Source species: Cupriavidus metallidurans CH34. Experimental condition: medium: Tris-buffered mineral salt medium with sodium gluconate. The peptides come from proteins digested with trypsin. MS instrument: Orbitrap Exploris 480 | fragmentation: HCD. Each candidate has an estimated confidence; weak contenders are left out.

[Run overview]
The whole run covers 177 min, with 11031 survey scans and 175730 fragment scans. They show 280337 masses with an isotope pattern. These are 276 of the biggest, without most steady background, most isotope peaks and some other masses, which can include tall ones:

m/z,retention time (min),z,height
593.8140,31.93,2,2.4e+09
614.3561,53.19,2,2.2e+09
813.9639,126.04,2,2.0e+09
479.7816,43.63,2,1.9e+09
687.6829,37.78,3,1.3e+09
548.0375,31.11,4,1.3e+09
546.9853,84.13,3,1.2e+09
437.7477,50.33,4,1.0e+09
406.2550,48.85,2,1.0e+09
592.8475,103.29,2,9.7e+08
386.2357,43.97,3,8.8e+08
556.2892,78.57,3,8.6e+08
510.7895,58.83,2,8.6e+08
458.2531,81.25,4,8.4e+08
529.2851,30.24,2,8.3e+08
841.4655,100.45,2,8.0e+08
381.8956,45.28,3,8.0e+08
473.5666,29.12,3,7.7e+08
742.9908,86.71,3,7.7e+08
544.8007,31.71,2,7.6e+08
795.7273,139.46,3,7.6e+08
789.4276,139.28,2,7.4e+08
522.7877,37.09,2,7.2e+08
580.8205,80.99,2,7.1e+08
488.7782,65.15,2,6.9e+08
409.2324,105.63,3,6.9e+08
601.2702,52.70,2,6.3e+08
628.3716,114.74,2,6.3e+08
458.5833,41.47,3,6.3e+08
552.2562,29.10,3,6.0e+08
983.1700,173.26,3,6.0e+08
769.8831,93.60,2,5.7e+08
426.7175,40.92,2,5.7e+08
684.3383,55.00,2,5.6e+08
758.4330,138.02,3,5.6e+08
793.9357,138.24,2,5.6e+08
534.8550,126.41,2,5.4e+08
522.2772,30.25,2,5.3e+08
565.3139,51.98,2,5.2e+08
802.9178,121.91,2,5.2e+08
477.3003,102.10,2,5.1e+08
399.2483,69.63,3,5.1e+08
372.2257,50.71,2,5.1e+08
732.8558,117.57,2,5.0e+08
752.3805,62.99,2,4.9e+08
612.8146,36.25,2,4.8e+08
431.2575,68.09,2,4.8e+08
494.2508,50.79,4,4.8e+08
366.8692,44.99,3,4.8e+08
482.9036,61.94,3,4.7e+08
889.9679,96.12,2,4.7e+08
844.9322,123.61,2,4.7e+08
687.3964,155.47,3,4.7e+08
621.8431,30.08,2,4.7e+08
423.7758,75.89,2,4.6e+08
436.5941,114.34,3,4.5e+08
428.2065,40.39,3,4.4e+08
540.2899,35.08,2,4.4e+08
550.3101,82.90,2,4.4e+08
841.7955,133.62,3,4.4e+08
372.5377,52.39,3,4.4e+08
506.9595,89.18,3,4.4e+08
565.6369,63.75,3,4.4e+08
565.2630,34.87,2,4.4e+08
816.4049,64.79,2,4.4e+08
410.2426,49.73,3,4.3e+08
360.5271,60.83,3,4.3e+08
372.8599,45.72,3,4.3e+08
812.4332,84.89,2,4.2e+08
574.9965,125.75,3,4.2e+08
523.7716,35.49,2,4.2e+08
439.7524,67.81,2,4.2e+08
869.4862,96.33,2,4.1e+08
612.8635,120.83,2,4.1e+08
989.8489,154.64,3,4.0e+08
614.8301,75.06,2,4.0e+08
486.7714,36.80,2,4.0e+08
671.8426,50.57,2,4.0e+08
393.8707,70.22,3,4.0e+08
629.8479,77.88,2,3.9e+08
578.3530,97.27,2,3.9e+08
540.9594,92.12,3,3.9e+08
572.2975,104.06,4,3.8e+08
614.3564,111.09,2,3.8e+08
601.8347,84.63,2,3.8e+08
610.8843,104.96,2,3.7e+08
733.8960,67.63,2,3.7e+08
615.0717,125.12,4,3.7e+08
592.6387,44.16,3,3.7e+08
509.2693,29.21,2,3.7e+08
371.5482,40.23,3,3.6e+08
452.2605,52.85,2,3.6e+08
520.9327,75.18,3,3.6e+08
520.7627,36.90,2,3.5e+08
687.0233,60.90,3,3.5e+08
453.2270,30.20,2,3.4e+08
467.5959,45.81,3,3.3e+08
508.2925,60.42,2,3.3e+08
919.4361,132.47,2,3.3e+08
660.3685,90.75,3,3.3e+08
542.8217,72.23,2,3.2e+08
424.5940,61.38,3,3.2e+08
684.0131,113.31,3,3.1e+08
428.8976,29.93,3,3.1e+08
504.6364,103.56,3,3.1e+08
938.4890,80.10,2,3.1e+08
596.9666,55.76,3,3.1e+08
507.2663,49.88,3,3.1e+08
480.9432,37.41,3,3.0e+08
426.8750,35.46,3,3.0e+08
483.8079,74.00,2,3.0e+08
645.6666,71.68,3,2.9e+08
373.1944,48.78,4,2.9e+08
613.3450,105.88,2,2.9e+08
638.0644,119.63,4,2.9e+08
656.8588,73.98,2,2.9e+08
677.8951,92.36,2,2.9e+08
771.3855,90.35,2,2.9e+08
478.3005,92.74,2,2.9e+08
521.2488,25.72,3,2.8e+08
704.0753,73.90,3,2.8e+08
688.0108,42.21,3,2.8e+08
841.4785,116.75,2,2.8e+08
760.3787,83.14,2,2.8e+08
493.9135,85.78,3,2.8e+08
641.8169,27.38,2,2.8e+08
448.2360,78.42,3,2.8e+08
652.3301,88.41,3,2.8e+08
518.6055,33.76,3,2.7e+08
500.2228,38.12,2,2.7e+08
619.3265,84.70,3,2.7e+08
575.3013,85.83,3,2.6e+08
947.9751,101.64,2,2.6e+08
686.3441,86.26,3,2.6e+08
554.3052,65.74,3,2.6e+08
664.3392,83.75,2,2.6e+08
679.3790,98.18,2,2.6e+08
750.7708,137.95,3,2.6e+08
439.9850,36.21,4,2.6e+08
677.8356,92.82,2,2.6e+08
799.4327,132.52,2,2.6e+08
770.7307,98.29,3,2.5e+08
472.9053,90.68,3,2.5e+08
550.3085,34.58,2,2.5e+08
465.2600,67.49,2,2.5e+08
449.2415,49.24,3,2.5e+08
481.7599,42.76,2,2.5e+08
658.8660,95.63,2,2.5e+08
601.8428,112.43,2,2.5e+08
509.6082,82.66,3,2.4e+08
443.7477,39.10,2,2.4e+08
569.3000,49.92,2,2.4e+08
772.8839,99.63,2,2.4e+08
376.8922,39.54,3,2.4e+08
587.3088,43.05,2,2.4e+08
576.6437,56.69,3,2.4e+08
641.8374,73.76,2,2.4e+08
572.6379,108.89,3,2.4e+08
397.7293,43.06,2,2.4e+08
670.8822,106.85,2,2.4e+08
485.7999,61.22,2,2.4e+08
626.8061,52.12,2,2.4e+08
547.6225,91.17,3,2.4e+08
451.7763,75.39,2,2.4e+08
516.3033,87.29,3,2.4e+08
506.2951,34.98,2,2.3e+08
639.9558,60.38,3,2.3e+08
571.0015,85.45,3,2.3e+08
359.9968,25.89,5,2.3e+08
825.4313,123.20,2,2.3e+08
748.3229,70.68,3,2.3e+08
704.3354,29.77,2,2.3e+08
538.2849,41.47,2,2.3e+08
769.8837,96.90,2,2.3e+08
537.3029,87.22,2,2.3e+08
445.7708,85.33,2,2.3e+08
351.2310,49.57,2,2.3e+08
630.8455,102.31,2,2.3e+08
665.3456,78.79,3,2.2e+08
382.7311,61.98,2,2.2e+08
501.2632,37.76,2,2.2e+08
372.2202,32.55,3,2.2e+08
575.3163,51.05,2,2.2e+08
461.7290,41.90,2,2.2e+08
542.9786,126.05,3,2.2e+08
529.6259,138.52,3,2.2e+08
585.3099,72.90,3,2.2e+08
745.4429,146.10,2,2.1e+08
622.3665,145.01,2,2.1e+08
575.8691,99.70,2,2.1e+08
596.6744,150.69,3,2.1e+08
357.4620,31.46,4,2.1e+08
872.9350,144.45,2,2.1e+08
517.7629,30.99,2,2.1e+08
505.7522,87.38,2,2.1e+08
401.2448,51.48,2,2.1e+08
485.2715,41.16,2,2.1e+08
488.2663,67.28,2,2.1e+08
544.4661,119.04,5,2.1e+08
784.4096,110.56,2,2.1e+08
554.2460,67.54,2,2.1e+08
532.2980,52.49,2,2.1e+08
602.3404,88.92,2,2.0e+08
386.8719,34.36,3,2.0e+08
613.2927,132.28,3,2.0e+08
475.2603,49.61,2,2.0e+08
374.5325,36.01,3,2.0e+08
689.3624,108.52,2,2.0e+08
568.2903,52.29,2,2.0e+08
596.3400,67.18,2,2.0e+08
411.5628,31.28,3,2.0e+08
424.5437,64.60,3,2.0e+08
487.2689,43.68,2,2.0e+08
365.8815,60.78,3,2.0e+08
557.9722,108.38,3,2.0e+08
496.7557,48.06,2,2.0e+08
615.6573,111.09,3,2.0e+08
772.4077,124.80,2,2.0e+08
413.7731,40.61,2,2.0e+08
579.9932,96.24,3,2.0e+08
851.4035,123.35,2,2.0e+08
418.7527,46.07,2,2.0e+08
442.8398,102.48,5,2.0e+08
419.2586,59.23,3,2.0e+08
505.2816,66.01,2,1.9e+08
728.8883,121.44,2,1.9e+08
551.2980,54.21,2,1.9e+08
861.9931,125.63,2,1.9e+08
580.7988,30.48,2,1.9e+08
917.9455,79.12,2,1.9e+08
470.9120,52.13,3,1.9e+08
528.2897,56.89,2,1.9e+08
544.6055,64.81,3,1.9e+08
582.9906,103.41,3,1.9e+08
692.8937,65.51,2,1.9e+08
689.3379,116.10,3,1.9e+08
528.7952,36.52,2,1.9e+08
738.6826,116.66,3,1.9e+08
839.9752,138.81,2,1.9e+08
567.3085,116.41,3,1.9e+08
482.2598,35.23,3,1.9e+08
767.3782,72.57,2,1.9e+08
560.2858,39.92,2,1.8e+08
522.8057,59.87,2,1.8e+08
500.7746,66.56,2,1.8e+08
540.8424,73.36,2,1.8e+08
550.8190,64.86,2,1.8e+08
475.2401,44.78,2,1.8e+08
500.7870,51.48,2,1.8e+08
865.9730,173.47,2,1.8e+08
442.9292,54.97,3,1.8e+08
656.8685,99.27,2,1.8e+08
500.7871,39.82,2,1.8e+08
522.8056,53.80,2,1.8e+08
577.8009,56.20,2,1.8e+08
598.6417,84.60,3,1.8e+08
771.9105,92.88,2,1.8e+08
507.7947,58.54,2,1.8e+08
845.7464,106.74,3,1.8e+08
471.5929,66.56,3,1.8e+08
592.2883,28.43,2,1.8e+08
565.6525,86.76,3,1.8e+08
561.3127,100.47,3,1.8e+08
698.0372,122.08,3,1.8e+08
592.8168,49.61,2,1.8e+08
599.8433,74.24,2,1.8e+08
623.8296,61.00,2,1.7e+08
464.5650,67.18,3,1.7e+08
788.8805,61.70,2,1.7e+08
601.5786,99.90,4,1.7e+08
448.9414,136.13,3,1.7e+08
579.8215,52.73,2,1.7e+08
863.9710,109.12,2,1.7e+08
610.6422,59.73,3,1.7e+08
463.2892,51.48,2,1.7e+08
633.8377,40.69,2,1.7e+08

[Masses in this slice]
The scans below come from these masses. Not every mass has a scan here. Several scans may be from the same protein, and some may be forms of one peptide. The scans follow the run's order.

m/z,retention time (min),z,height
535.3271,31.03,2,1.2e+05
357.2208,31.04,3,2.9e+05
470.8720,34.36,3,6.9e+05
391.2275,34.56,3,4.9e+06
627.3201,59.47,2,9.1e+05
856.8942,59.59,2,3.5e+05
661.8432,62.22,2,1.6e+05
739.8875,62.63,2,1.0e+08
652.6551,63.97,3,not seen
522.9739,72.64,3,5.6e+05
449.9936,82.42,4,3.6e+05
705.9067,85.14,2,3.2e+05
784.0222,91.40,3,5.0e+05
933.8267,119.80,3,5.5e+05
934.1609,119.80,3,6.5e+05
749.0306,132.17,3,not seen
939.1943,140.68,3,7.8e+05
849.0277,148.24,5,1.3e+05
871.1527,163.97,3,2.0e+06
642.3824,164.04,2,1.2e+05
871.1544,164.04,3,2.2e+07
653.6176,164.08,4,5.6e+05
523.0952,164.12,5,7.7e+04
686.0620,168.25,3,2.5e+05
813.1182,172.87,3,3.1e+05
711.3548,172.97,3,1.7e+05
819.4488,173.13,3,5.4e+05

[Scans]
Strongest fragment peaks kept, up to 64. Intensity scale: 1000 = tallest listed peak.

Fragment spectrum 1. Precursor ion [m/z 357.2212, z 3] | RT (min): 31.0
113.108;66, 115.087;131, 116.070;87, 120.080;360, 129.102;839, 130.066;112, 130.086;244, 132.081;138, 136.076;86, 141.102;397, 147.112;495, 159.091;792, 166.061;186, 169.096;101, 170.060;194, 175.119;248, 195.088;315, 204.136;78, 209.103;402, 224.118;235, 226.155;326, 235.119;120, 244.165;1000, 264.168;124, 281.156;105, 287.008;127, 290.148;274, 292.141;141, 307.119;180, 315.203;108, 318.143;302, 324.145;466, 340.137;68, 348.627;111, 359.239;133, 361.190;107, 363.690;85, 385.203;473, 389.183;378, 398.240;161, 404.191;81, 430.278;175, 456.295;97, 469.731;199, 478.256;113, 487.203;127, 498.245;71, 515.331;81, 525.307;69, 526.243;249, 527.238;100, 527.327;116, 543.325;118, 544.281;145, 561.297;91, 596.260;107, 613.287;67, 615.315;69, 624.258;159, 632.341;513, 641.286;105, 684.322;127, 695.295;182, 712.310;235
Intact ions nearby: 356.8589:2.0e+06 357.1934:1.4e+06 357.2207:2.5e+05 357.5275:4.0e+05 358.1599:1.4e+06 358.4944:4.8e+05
What it could be:
* RIVSSPALAR (90%)
Interpreted peaks: y1 175.119, y3 359.239, y4 430.278, y5 527.327, y5^2+ 264.168, b4 456.295, b5 543.325, a5 515.331

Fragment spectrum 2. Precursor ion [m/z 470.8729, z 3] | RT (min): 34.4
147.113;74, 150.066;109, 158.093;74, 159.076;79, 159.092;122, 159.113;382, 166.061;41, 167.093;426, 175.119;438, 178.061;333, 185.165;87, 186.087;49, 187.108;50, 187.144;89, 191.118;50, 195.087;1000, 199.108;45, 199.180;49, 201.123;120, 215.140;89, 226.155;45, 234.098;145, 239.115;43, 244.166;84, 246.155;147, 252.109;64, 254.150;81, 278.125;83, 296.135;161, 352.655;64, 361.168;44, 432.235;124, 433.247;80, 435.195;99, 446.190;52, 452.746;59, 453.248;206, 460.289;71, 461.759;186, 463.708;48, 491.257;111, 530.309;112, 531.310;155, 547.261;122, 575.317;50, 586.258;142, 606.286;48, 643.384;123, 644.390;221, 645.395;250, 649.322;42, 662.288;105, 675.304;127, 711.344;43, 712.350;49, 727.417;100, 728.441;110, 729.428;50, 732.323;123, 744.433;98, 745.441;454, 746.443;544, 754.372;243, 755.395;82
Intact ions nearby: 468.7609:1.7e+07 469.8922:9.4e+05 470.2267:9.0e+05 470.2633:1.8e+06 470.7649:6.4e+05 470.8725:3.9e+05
What it could be:
* GQREDYDDWAR (90%)
Interpreted peaks: y1 175.119, y2 246.155, y3 432.235, y4 547.261, y5 662.288, b2 186.087, b5 586.258, a2 158.093, imm W 159.092

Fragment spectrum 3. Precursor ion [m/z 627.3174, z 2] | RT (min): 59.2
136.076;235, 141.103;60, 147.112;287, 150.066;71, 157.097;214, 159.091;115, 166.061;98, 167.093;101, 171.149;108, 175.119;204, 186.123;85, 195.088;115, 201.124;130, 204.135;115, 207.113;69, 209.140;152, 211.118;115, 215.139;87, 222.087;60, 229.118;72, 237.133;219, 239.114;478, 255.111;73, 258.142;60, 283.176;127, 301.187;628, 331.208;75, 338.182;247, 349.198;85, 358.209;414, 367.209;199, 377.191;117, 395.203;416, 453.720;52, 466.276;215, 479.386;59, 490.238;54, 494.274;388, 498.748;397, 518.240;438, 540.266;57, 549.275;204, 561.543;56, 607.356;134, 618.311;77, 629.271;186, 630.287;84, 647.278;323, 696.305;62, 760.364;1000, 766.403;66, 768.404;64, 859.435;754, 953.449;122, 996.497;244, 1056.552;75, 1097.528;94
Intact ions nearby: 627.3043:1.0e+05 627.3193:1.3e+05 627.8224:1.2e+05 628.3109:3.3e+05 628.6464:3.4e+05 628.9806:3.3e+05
What it could be:
* GVTHVIEC(cam)GPGK (99%)
Interpreted peaks: y1 147.112, y2 204.135, y3 301.187, y4 358.209, y5 518.240, y6 647.278, y7 760.364, y8 859.435, y9 996.497, y9^2+ 498.748, y10 1097.528, y10^2+ 549.275, b2 157.097, b3 258.142, b4 395.203, b5 494.274, b6 607.356, b9 953.449, y2-18 186.123, y3-18 283.176, y6-18 629.271, y9-17^2+ 490.238, y10-18^2+ 540.266, b4-18 377.191, a4 367.209, a5 466.276, precursor-18^2+ 618.311, int. VT 201.124, int. HV-28 209.140, int. TH-28 211.118, int. HV 237.133, int. TH 239.114, int. VTH 338.182

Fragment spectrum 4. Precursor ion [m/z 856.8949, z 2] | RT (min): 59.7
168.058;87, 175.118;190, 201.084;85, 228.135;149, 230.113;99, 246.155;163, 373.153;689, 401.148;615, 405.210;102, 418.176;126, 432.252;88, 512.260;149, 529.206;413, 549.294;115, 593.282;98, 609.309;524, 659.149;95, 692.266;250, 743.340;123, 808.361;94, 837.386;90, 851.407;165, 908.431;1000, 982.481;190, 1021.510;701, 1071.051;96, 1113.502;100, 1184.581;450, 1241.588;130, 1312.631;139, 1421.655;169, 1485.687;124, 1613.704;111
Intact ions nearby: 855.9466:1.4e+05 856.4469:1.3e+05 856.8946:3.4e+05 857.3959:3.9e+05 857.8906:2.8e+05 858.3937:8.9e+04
What it could be:
* C(pyrocam)TGVQYLGGGQPHEAR (70%)
* none of these (30%)
Interpreted peaks: y1 175.118, y2 246.155, y4 512.260, y5 609.309, y8 851.407, y9 908.431, y10 1021.510, y11 1184.581, y12 1312.631, b4 401.148, b5 529.206, b6 692.266, a4 373.153, int. VQ 228.135, int. QYL 405.210

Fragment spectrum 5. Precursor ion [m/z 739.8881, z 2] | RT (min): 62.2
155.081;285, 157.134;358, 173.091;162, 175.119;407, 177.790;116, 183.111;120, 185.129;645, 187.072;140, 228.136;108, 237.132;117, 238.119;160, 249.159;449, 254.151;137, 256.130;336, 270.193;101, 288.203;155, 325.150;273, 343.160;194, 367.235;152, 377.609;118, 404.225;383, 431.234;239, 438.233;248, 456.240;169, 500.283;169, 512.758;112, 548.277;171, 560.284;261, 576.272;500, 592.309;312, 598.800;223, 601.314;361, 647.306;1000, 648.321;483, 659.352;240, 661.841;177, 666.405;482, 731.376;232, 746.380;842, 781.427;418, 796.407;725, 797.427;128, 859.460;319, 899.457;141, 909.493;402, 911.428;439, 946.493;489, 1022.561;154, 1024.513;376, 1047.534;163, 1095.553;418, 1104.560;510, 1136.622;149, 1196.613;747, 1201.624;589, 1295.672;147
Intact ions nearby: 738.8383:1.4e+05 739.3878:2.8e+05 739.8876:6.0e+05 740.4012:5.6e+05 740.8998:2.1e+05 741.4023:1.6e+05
What it could be:
* GVGENLQDHLQLR (99%)
Interpreted peaks: y1 175.119, y2 288.203, y5 666.405, y6 781.427, y7 909.493, y8 1022.561, y9 1136.622, y11^2+ 661.841, b4 343.160, y2-18 270.193, b4-18 325.150, precursor-17^2+ 731.376
Likely interfering peptide: LYPGTSLVAGDQTR (2+, m/z 739.39): y3 404.225, y5 576.272, y6 647.306, y7 746.380, y8 859.460, y9 946.493, y11 1104.560, y12 1201.624

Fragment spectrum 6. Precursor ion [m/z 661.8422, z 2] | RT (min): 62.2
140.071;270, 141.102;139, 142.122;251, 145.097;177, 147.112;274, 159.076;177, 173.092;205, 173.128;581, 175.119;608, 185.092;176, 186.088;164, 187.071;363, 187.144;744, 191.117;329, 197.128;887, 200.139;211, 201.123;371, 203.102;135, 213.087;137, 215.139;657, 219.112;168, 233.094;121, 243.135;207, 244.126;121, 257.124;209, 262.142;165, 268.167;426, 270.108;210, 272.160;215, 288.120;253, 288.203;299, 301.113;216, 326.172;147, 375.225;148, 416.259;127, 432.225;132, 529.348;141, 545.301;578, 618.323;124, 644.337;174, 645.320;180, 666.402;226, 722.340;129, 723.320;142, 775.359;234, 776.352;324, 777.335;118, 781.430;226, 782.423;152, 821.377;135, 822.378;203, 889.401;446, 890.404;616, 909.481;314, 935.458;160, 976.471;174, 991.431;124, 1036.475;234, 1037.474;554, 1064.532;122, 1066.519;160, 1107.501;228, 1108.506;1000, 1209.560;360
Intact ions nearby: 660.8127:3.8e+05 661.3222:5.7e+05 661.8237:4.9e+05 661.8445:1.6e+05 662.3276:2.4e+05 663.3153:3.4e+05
Relative to scan 5, the neutral mass is about 156.09 Da lighter. Recurring here: that scan's y1, y2, y5, y6 and y7. Moved by the same mass: scan 5's b4 to 187.071 (b2 here).
What it could be:
* GENLQDHLQLR (99%)
Interpreted peaks: y1 175.119, y2 288.203, y3 416.259, y4 529.348, y5 666.402, y6 781.430, y7 909.481, b2 187.071, b3 301.113, b8-17 890.404, a2 159.076

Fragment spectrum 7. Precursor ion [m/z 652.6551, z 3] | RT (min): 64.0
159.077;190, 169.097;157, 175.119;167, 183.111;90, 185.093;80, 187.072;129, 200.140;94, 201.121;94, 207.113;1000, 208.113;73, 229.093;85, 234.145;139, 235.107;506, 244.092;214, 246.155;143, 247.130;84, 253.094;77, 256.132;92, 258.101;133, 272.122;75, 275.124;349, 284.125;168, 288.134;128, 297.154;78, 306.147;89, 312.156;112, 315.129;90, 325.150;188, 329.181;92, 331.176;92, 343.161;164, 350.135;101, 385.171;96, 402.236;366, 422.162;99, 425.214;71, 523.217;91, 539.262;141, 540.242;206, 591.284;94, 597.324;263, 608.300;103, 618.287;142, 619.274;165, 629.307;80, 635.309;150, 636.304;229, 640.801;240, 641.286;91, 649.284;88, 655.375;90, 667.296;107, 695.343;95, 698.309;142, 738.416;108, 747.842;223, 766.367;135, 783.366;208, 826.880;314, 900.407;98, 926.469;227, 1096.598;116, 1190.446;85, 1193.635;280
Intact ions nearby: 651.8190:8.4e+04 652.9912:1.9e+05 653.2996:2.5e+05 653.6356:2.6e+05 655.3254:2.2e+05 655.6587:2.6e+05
What it could be: no reliable match

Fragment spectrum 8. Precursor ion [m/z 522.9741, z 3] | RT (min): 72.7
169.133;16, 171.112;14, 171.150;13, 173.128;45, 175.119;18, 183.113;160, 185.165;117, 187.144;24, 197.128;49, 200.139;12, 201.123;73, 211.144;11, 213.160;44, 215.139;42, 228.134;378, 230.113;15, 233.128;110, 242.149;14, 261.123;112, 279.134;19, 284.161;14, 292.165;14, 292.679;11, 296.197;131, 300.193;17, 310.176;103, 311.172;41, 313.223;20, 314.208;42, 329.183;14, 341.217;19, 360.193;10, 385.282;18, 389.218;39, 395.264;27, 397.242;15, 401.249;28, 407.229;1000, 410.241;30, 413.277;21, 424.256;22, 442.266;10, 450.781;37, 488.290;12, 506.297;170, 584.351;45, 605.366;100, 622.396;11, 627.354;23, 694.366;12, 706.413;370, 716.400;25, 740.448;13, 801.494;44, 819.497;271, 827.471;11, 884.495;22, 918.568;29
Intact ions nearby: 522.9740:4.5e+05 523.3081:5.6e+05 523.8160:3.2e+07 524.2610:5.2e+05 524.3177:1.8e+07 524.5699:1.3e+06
What it could be:
* RGQTLALSGVPAQLR (90%)
Interpreted peaks: y1 175.119, y5 584.351, y5^2+ 292.679, y10^2+ 506.297, b6 627.354, b7 740.448, b8 827.471, b9 884.495, y5-17^2+ 284.161
Likely interfering peptide: GAVLTVVPYK (2+, m/z 523.82): b3 228.134, y2 310.176, b4 341.217, y3 407.229, b5 442.266, y5 605.366, y6 706.413, y7 819.497, y8 918.568

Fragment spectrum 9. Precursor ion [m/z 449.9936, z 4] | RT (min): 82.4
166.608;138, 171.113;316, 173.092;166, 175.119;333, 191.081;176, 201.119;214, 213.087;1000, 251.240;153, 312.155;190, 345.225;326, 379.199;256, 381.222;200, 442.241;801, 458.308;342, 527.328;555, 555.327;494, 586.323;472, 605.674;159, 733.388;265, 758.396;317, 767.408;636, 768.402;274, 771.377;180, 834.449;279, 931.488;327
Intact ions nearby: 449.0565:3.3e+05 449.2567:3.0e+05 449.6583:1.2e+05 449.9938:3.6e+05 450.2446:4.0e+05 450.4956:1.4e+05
What it could be: no reliable match

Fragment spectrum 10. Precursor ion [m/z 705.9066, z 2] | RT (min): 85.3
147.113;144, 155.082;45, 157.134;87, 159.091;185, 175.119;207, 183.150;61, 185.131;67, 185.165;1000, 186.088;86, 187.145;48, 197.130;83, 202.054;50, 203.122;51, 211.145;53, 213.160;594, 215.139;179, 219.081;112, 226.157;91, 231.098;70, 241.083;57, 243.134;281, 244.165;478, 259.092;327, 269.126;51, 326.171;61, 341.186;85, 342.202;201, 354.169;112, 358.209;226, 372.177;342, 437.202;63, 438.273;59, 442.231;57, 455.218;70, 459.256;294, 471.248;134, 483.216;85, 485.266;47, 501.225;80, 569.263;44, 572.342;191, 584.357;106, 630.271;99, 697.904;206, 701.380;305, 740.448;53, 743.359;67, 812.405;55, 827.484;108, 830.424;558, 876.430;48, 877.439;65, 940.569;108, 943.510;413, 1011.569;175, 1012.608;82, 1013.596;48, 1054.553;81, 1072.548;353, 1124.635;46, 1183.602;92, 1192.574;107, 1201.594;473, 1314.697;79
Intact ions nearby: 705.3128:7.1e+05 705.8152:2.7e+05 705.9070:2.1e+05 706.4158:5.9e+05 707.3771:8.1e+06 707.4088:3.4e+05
Against scan 8, the neutral mass is about 156.10 Da lighter. The peaks in common include scan 8's y1 and y5. Moved by the same mass: that scan's b6 to 471.248 (b5 here).
What it could be:
* GQTLALSGVPAQLR (65%)
* none of these (35%)
Interpreted peaks: y1 175.119, y5 584.357, y7 740.448, y8 827.484, y9 940.569, b2 186.088, b5 471.248, b3-18 269.126

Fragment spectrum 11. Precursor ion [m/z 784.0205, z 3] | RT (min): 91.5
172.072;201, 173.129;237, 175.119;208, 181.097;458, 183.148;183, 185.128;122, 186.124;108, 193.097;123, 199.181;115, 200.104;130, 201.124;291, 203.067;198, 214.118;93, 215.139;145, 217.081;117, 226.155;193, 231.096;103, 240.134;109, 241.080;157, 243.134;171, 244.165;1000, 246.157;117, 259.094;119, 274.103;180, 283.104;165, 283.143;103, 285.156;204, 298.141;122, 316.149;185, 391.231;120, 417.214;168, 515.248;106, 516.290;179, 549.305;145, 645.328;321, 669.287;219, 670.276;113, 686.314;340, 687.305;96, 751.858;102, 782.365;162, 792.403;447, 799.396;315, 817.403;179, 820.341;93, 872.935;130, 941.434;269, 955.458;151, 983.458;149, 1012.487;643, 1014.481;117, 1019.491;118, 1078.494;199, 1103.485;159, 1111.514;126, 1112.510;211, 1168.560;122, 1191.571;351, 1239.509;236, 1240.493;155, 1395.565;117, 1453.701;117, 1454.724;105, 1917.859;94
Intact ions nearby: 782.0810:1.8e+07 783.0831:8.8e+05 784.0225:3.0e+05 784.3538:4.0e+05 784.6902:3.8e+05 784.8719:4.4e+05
What it could be:
* TDDFNRGDNFGVGYFEVNQR (99%)
Interpreted peaks: y1 175.119, y3 417.214, y4 516.290, y5 645.328, y6 792.403, y7 955.458, y8 1012.487, y10 1168.560, b2 217.081, b11 1239.509, b13 1395.565, int. GVG 214.118

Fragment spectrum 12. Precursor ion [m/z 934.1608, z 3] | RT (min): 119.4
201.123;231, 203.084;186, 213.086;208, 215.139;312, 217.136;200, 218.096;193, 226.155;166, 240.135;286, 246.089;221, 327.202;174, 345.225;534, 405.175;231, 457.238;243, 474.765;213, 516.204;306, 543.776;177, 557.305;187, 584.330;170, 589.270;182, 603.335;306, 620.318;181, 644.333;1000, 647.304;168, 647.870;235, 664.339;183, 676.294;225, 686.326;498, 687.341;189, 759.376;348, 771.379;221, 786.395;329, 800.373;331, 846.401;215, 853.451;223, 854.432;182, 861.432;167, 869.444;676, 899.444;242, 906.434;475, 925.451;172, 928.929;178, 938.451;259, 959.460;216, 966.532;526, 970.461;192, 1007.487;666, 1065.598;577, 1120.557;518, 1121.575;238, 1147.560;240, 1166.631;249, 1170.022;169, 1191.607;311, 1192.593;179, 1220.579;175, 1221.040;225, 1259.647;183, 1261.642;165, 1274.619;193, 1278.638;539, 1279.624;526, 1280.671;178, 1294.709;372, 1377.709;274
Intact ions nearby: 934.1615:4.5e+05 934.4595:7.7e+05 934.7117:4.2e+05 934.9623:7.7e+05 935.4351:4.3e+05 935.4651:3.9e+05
What it could be:
* AAERPNLTIVTGAQVSALTFDSPDGLR selected as M+1 (99%)
Interpreted peaks: y3 345.225, y5 557.305, y6 644.333, y7 759.376, y8 906.434, y9 1007.487, y10 1120.557, y11 1191.607, y12 1278.638, y13 1377.709, b8 853.451, b9 966.532, b10 1065.598, b11 1166.631, b13 1294.709, b13^2+ 647.870, b9-18^2+ 474.765, b12-18^2+ 603.335, int. VT 201.123, int. PD 213.086, int. LT 215.139

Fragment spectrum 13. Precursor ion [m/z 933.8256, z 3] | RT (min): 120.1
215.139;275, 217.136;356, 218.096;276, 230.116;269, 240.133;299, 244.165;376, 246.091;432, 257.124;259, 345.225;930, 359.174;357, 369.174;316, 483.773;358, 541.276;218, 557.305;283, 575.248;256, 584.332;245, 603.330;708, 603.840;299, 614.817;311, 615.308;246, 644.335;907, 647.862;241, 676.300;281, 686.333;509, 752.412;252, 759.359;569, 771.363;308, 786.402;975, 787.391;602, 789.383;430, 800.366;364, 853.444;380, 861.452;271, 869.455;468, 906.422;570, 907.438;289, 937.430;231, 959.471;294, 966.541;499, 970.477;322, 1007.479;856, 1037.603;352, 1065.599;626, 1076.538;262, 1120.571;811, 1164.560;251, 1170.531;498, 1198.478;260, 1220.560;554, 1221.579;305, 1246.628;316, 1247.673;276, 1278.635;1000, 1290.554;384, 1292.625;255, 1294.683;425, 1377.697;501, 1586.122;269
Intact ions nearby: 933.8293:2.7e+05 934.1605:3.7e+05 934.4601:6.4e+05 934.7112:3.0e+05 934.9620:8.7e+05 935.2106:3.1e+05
What it could be:
* AAERPNLTIVTGAQVSALTFDSPDGLR (99%)
Interpreted peaks: y3 345.225, y5 557.305, y6 644.335, y7 759.359, y8 906.422, y9 1007.479, y10 1120.571, y12 1278.635, y13 1377.697, b7 752.412, b8 853.444, b9 966.541, b9^2+ 483.773, b10 1065.599, b13^2+ 647.862, b12-18^2+ 603.330, int. TGA 230.116, int. GAQ 257.124

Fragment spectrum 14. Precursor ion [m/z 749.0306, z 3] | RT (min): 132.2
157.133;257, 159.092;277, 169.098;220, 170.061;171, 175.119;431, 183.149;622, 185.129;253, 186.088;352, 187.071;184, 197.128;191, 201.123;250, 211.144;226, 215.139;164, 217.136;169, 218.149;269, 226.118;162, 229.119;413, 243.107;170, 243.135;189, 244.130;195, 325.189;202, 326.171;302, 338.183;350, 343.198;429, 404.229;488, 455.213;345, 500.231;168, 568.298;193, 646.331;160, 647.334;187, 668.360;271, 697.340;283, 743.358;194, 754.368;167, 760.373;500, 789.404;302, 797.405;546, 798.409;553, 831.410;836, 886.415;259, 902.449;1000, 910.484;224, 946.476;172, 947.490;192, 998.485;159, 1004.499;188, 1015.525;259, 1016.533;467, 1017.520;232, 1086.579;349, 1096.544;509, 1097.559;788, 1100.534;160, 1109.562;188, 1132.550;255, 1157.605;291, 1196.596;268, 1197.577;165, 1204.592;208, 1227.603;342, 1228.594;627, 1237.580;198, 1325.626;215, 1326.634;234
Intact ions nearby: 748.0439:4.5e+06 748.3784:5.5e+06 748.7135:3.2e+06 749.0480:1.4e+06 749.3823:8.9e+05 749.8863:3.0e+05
What it could be:
* GGALSMTTTVESYFGSHIMVR selected as M+1 (75%)
* none of these (25%)
Interpreted peaks: y1 175.119, y8 946.476, y9 1109.562, y10 1196.596, y11 1325.626, b3 186.088, y13-18^2+ 754.368, y11 iso1 1326.634

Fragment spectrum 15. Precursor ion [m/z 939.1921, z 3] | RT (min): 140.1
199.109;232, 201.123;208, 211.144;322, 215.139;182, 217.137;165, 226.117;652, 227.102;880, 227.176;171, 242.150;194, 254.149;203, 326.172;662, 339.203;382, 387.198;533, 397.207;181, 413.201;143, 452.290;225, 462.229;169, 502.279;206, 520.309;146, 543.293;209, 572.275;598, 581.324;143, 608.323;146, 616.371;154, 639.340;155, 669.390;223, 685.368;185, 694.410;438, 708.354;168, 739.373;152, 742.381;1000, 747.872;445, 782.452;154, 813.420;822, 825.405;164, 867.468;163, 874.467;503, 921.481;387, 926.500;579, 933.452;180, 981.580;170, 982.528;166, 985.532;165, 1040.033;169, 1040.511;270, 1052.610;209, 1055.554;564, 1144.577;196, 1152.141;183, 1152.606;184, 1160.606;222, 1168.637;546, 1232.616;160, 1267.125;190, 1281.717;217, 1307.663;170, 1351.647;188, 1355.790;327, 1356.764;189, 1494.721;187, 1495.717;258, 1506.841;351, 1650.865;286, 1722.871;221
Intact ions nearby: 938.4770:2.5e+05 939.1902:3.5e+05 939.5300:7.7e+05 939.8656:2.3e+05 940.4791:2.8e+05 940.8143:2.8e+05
What it could be:
* AKQEVILAAGAIGSPQLLELAGIGQPDR (99%)
Interpreted peaks: y3 387.198, y5 572.275, y6 685.368, y7 742.381, y8 813.420, y9 926.500, y10 1055.554, y11 1168.637, y12 1281.717, y14 1506.841, y16 1650.865, b6 669.390, b10 981.580, b11 1052.610, int. GAI 242.150, int. PQL 339.203, int. PQLL 452.290, int. PQLLE 581.324, int. PQLLEL 694.410

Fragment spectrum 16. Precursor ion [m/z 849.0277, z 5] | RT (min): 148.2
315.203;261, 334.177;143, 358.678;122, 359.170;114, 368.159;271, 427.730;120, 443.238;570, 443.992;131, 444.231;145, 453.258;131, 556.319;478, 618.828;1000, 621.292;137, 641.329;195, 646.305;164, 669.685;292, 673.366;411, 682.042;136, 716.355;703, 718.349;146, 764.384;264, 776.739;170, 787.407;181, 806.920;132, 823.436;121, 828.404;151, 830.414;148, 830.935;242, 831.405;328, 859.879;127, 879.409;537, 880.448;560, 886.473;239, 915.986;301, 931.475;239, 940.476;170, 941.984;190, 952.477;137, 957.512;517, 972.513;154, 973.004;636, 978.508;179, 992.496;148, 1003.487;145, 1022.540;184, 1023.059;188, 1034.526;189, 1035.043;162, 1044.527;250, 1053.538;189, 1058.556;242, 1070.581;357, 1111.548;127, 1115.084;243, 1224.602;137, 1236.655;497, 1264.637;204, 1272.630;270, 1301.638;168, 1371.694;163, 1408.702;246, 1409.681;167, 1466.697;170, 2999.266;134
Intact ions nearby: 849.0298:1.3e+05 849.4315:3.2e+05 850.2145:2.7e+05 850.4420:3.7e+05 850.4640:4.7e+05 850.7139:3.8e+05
What it could be:
* LTQDSDVNVLLLEAGGKDDYHWIHIPVGYLYC(cam)IGNPR (60%)
* none of these (40%)
Interpreted peaks: y4 443.238, y5 556.319, y6 716.355, y6^2+ 358.678, y7 879.409, y8 992.496, y12 1408.702, y15^2+ 886.473, a3 315.203, int. GYL 334.177

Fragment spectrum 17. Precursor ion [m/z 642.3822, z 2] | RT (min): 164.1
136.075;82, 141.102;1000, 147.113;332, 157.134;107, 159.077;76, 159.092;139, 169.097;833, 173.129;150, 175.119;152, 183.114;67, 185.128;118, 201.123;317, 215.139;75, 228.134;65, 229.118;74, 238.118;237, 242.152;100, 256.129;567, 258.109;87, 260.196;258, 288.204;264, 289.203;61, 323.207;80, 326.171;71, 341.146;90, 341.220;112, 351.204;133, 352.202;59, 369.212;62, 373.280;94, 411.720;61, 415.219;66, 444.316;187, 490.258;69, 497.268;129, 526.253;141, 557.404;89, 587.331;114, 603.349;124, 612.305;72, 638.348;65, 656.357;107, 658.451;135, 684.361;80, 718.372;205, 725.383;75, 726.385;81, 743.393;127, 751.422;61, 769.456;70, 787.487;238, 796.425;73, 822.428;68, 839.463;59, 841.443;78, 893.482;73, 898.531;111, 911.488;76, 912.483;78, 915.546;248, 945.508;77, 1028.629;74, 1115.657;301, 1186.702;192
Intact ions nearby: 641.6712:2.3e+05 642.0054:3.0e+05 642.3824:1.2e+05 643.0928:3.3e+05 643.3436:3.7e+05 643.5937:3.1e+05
What it could be:
* PASLQETLALLK (99%)
Interpreted peaks: y1 147.113, y2 260.196, y3 373.280, y4 444.316, y5 557.404, y6 658.451, y7 787.487, y8 915.546, y9 1028.629, y10 1115.657, y11 1186.702, b2 169.097, b3 256.129, b4 369.212, b5 497.268, b9 911.488, y8-17 898.531, b3-18 238.118, b4-18 351.204, b8-18 822.428, b9-18 893.482, a2 141.102, a3 228.134, a4 341.220, int. LA-28 157.134, int. AS 159.077, int. SL-28 173.129, int. SL-18 183.114, int. LA 185.128, int. SL 201.123, int. TL 215.139, int. LQ 242.152, int. QE 258.109, int. ETLA 415.219

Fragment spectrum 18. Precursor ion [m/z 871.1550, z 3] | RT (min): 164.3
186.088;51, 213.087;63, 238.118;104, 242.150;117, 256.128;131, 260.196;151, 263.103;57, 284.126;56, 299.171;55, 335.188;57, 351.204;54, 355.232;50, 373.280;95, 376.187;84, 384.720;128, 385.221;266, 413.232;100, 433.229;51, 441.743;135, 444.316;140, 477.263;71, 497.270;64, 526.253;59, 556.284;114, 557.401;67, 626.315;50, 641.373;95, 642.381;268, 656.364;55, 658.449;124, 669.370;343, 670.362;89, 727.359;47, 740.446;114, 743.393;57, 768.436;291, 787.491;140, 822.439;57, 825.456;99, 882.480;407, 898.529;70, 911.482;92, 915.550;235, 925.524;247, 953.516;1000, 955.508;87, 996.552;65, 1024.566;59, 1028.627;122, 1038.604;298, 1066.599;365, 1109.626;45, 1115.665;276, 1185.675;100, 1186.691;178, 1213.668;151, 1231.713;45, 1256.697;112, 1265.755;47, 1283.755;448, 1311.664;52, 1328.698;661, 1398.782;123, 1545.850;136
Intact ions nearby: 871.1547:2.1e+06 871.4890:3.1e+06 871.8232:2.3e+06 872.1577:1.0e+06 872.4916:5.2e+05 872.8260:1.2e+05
Against scan 17, the neutral mass is about 1327.69 Da heavier. The two peak together, so the shorter may have broken off the longer in the ion source. Recurring here: scan 17's y3, y4, y5, y6, y7, y8, y9 and y10.
What it could be:
* RIDGNLVGGAIFDPASLQETLALLK (99%)
Interpreted peaks: y2 260.196, y3 373.280, y4 444.316, y5 557.401, y6 658.449, y7 787.491, y8 915.550, y9 1028.627, y10 1115.665, y12 1283.755, y12^2+ 642.381, y13 1398.782, y14 1545.850, b3 385.221, b5 556.284, b6 669.370, b6^2+ 335.188, b7 768.436, b7^2+ 384.720, b8 825.456, b8^2+ 413.232, b9 882.480, b9^2+ 441.743, b10 953.516, b10^2+ 477.263, b11 1066.599, b12 1213.668, b13 1328.698, y8-17 898.529, y12-18 1265.755, b9-17^2+ 433.229, b13-17 1311.664, a6 641.373, a10 925.524, a11 1038.604, a12 1185.675, int. GGA 186.088, int. DP 213.087, int. PAS-18 238.118, int. LQ 242.150, int. PAS 256.128, int. FD 263.103, int. DPA 284.126, int. GGAI 299.171, int. IFD 376.187, int. PASLQ 497.270, int. PASLQE 626.315

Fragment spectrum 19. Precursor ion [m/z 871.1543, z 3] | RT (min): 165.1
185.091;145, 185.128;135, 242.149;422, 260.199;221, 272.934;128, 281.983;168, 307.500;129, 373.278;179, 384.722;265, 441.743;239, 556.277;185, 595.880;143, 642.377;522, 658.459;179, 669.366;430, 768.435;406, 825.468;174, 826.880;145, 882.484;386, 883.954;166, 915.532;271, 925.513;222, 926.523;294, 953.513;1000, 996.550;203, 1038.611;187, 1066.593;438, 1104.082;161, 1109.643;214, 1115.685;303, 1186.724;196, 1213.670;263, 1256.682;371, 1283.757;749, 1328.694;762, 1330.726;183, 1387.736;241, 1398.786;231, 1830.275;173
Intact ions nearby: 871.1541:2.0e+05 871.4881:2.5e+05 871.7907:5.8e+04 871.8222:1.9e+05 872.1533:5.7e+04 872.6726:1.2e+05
The same precursor as scan 18. Shared peaks include that scan's b13, y2, y3, y6, y10, y12, y12^2+ and y13.
What it could be:
* RIDGNLVGGAIFDPASLQETLALLK (99%)
Interpreted peaks: y2 260.199, y3 373.278, y6 658.459, y10 1115.685, y11 1186.724, y12 1283.757, y12^2+ 642.377, y13 1398.786, b5 556.277, b6 669.366, b7 768.435, b7^2+ 384.722, b8 825.468, b9 882.484, b9^2+ 441.743, b10 953.513, b11 1066.593, b12 1213.670, b13 1328.694, a11 1038.611, int. AI 185.128, int. LQ 242.149

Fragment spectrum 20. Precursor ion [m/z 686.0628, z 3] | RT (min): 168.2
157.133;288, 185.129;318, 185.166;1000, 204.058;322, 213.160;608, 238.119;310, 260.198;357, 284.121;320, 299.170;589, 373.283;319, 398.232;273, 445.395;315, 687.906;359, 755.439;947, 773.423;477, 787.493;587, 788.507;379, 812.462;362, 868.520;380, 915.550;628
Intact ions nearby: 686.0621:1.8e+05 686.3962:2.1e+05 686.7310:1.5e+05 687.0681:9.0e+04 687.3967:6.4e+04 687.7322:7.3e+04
Relative to scan 19, this peptide measures about 555.27 Da lighter. The peaks in common include scan 19's y2 and y3. Shifted by that mass: that scan's b7 to 213.160 (b2 here), b13 to 773.423 (b8 here).
What it could be:
* LVGGAIFDPASLQETLALLK (90%)
Interpreted peaks: y2 260.198, y3 373.283, y7 787.493, y8 915.550, b2 213.160, b8 773.423, a2 185.166, int. AI-28 157.133, int. AI 185.129, int. GGAI 299.170

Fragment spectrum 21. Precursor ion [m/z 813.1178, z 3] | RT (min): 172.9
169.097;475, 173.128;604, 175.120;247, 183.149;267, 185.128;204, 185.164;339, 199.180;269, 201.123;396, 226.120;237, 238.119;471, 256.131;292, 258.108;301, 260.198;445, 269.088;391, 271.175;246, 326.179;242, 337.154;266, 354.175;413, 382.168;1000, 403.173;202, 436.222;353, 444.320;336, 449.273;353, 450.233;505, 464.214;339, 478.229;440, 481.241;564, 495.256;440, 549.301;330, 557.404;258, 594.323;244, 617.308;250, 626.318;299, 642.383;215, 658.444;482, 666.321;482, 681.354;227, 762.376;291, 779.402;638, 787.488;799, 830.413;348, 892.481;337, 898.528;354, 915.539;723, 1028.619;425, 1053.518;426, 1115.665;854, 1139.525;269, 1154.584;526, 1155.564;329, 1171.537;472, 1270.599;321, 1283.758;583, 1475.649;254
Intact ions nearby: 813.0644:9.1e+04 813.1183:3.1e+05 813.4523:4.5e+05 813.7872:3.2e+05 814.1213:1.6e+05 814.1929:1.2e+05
Against scan 19, this peptide measures about 174.11 Da lighter. Recurring here: scan 19's y2, y6, y10, y12 and y12^2+. Moved by the same mass: that scan's b5 to 382.168 (b4 here), b6 to 495.256 (b5 here), b7 to 594.323 (b6 here), b10 to 779.402 (b9 here), b11 to 892.481 (b10 here).
What it could be:
* ID(-h2o)GNLVGGAIFDPASLQETLALLK (85%)
* none of these (15%)
Interpreted peaks: y2 260.198, y4 444.320, y5 557.404, y6 658.444, y7 787.488, y8 915.539, y9 1028.619, y10 1115.665, y12 1283.758, y12^2+ 642.383, b4 382.168, b5 495.256, b6 594.323, b9 779.402, b10 892.481, b12 1154.584, y8-17 898.528, y8-18^2+ 449.273, b5-17 478.229, b9-17 762.376, a4 354.175, int. PA 169.097, int. SL-28 173.128, int. AI 185.128, int. SL 201.123, int. QE 258.108, int. D(-h2o)GN 269.088

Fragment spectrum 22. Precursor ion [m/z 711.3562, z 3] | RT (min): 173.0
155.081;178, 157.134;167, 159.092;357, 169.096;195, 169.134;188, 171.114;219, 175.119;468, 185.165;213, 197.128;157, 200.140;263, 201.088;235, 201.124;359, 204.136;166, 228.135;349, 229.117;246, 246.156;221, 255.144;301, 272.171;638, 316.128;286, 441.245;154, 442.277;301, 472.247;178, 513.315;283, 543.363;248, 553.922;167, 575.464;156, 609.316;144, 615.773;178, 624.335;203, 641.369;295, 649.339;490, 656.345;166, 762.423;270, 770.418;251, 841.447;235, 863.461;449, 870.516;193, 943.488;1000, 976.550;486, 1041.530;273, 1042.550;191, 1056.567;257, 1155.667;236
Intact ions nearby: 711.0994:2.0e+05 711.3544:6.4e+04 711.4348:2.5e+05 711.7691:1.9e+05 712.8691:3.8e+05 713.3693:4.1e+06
What it could be:
* WEILEC(cam)FIEAAEQAGIPR (99%)
Interpreted peaks: y1 175.119, y2 272.171, y4 442.277, y5 513.315, y6 641.369, y7 770.418, y8 841.447, y10 1041.530, b2 316.128, y2-17 255.144, y6-17 624.335, imm W 159.092

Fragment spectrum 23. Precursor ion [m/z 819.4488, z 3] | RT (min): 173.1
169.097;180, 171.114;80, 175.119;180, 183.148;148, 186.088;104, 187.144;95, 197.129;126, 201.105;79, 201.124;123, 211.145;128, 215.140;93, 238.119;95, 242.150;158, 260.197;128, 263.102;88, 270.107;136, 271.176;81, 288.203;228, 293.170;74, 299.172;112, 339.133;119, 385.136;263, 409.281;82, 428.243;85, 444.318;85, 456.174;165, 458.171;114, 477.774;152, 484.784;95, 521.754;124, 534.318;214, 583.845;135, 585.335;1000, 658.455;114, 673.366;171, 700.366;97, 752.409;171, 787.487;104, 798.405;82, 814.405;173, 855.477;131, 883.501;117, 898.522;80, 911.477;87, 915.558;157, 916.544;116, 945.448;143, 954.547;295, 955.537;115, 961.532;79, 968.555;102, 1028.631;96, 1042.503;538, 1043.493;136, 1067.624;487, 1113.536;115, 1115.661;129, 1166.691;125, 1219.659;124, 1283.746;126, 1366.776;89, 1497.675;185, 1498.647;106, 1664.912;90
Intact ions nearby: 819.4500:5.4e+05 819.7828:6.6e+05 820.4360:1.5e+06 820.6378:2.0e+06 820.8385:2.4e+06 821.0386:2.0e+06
Against scan 21, this peptide measures about 18.99 Da heavier. Recurring here: that scan's y2, y4, y6, y7, y8, y9, y10 and y12. Moved by the same mass: that scan's b9 to 798.405, b10 to 911.477.
What it could be:
* IDGN(deam)LVGGAIFDPASLQETLALLK (80%)
* none of these (20%)
Interpreted peaks: y2 260.197, y3^2+ 187.144, y4 444.318, y6 658.455, y7 787.487, y8 915.558, y9 1028.631, y10 1115.661, y12 1283.746, b9 798.405, b10 911.477, y8-17 898.522, y11-17^2+ 585.335, a2 201.124, int. GGA 186.088, int. GAI 242.150, int. GGAI 299.172

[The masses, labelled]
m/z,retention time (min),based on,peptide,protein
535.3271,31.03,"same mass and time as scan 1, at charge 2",RIVSSPALAR,betA2
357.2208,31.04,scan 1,RIVSSPALAR,betA2
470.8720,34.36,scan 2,GQREDYDDWAR,betA2
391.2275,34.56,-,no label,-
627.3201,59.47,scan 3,GVTHVIEC(cam)GPGK,fabD
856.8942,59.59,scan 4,C(pyrocam)TGVQYLGGGQPHEAR (uncertain),"betA2, if the peptide is right"
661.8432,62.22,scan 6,GENLQDHLQLR,betA2
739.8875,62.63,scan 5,GVGENLQDHLQLR,betA2
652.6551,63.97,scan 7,no label,-
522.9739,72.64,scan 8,RGQTLALSGVPAQLR,Sulfate transporter/antisigma-factor antagonist STAS (Q1LIA0)
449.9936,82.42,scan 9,no label,-
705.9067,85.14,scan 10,GQTLALSGVPAQLR (uncertain),"Sulfate transporter/antisigma-factor antagonist STAS (Q1LIA0), if the peptide is right"
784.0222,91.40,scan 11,TDDFNRGDNFGVGYFEVNQR,betA2
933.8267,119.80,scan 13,AAERPNLTIVTGAQVSALTFDSPDGLR,betA2
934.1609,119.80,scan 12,AAERPNLTIVTGAQVSALTFDSPDGLR selected as M+1,betA2
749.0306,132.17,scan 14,GGALSMTTTVESYFGSHIMVR selected as M+1 (uncertain),"ggt, if the peptide is right"
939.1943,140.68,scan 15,AKQEVILAAGAIGSPQLLELAGIGQPDR,betA2
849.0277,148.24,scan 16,LTQDSDVNVLLLEAGGKDDYHWIHIPVGYLYC(cam)IGNPR (uncertain),"betA2, if the peptide is right"
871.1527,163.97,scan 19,RIDGNLVGGAIFDPASLQETLALLK,fabD
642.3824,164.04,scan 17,PASLQETLALLK,fabD
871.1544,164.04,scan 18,RIDGNLVGGAIFDPASLQETLALLK,fabD
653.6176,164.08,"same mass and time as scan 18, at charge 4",RIDGNLVGGAIFDPASLQETLALLK,fabD
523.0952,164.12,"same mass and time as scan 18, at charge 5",RIDGNLVGGAIFDPASLQETLALLK,fabD
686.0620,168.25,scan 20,LVGGAIFDPASLQETLALLK,fabD
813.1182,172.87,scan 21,ID(-h2o)GNLVGGAIFDPASLQETLALLK,fabD
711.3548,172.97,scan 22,WEILEC(cam)FIEAAEQAGIPR,betA2
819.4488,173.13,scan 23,IDGN(deam)LVGGAIFDPASLQETLALLK (uncertain),"fabD, if the peptide is right"

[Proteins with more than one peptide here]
- Scans 1, 2, 5, 6, 11, 12, 13, 15 and 22: 8 peptides of Choline dehydrogenase, a flavoprotein (betA2, Q1LHI3). These scans cover residues 98-108, 153-190, 205-231, 248-275, 289-301 and 432-441 of its 555 residues. Scans 4 and 16 may belong here too.
- Scans 3, 17, 18, 19, 20 and 21: 5 peptides of Malonyl CoA-acyl carrier protein transacylase (fabD, Q1LKM0). These scans cover residues 268-279 and 287-311 of its 311 residues. Scan 23 may belong here too.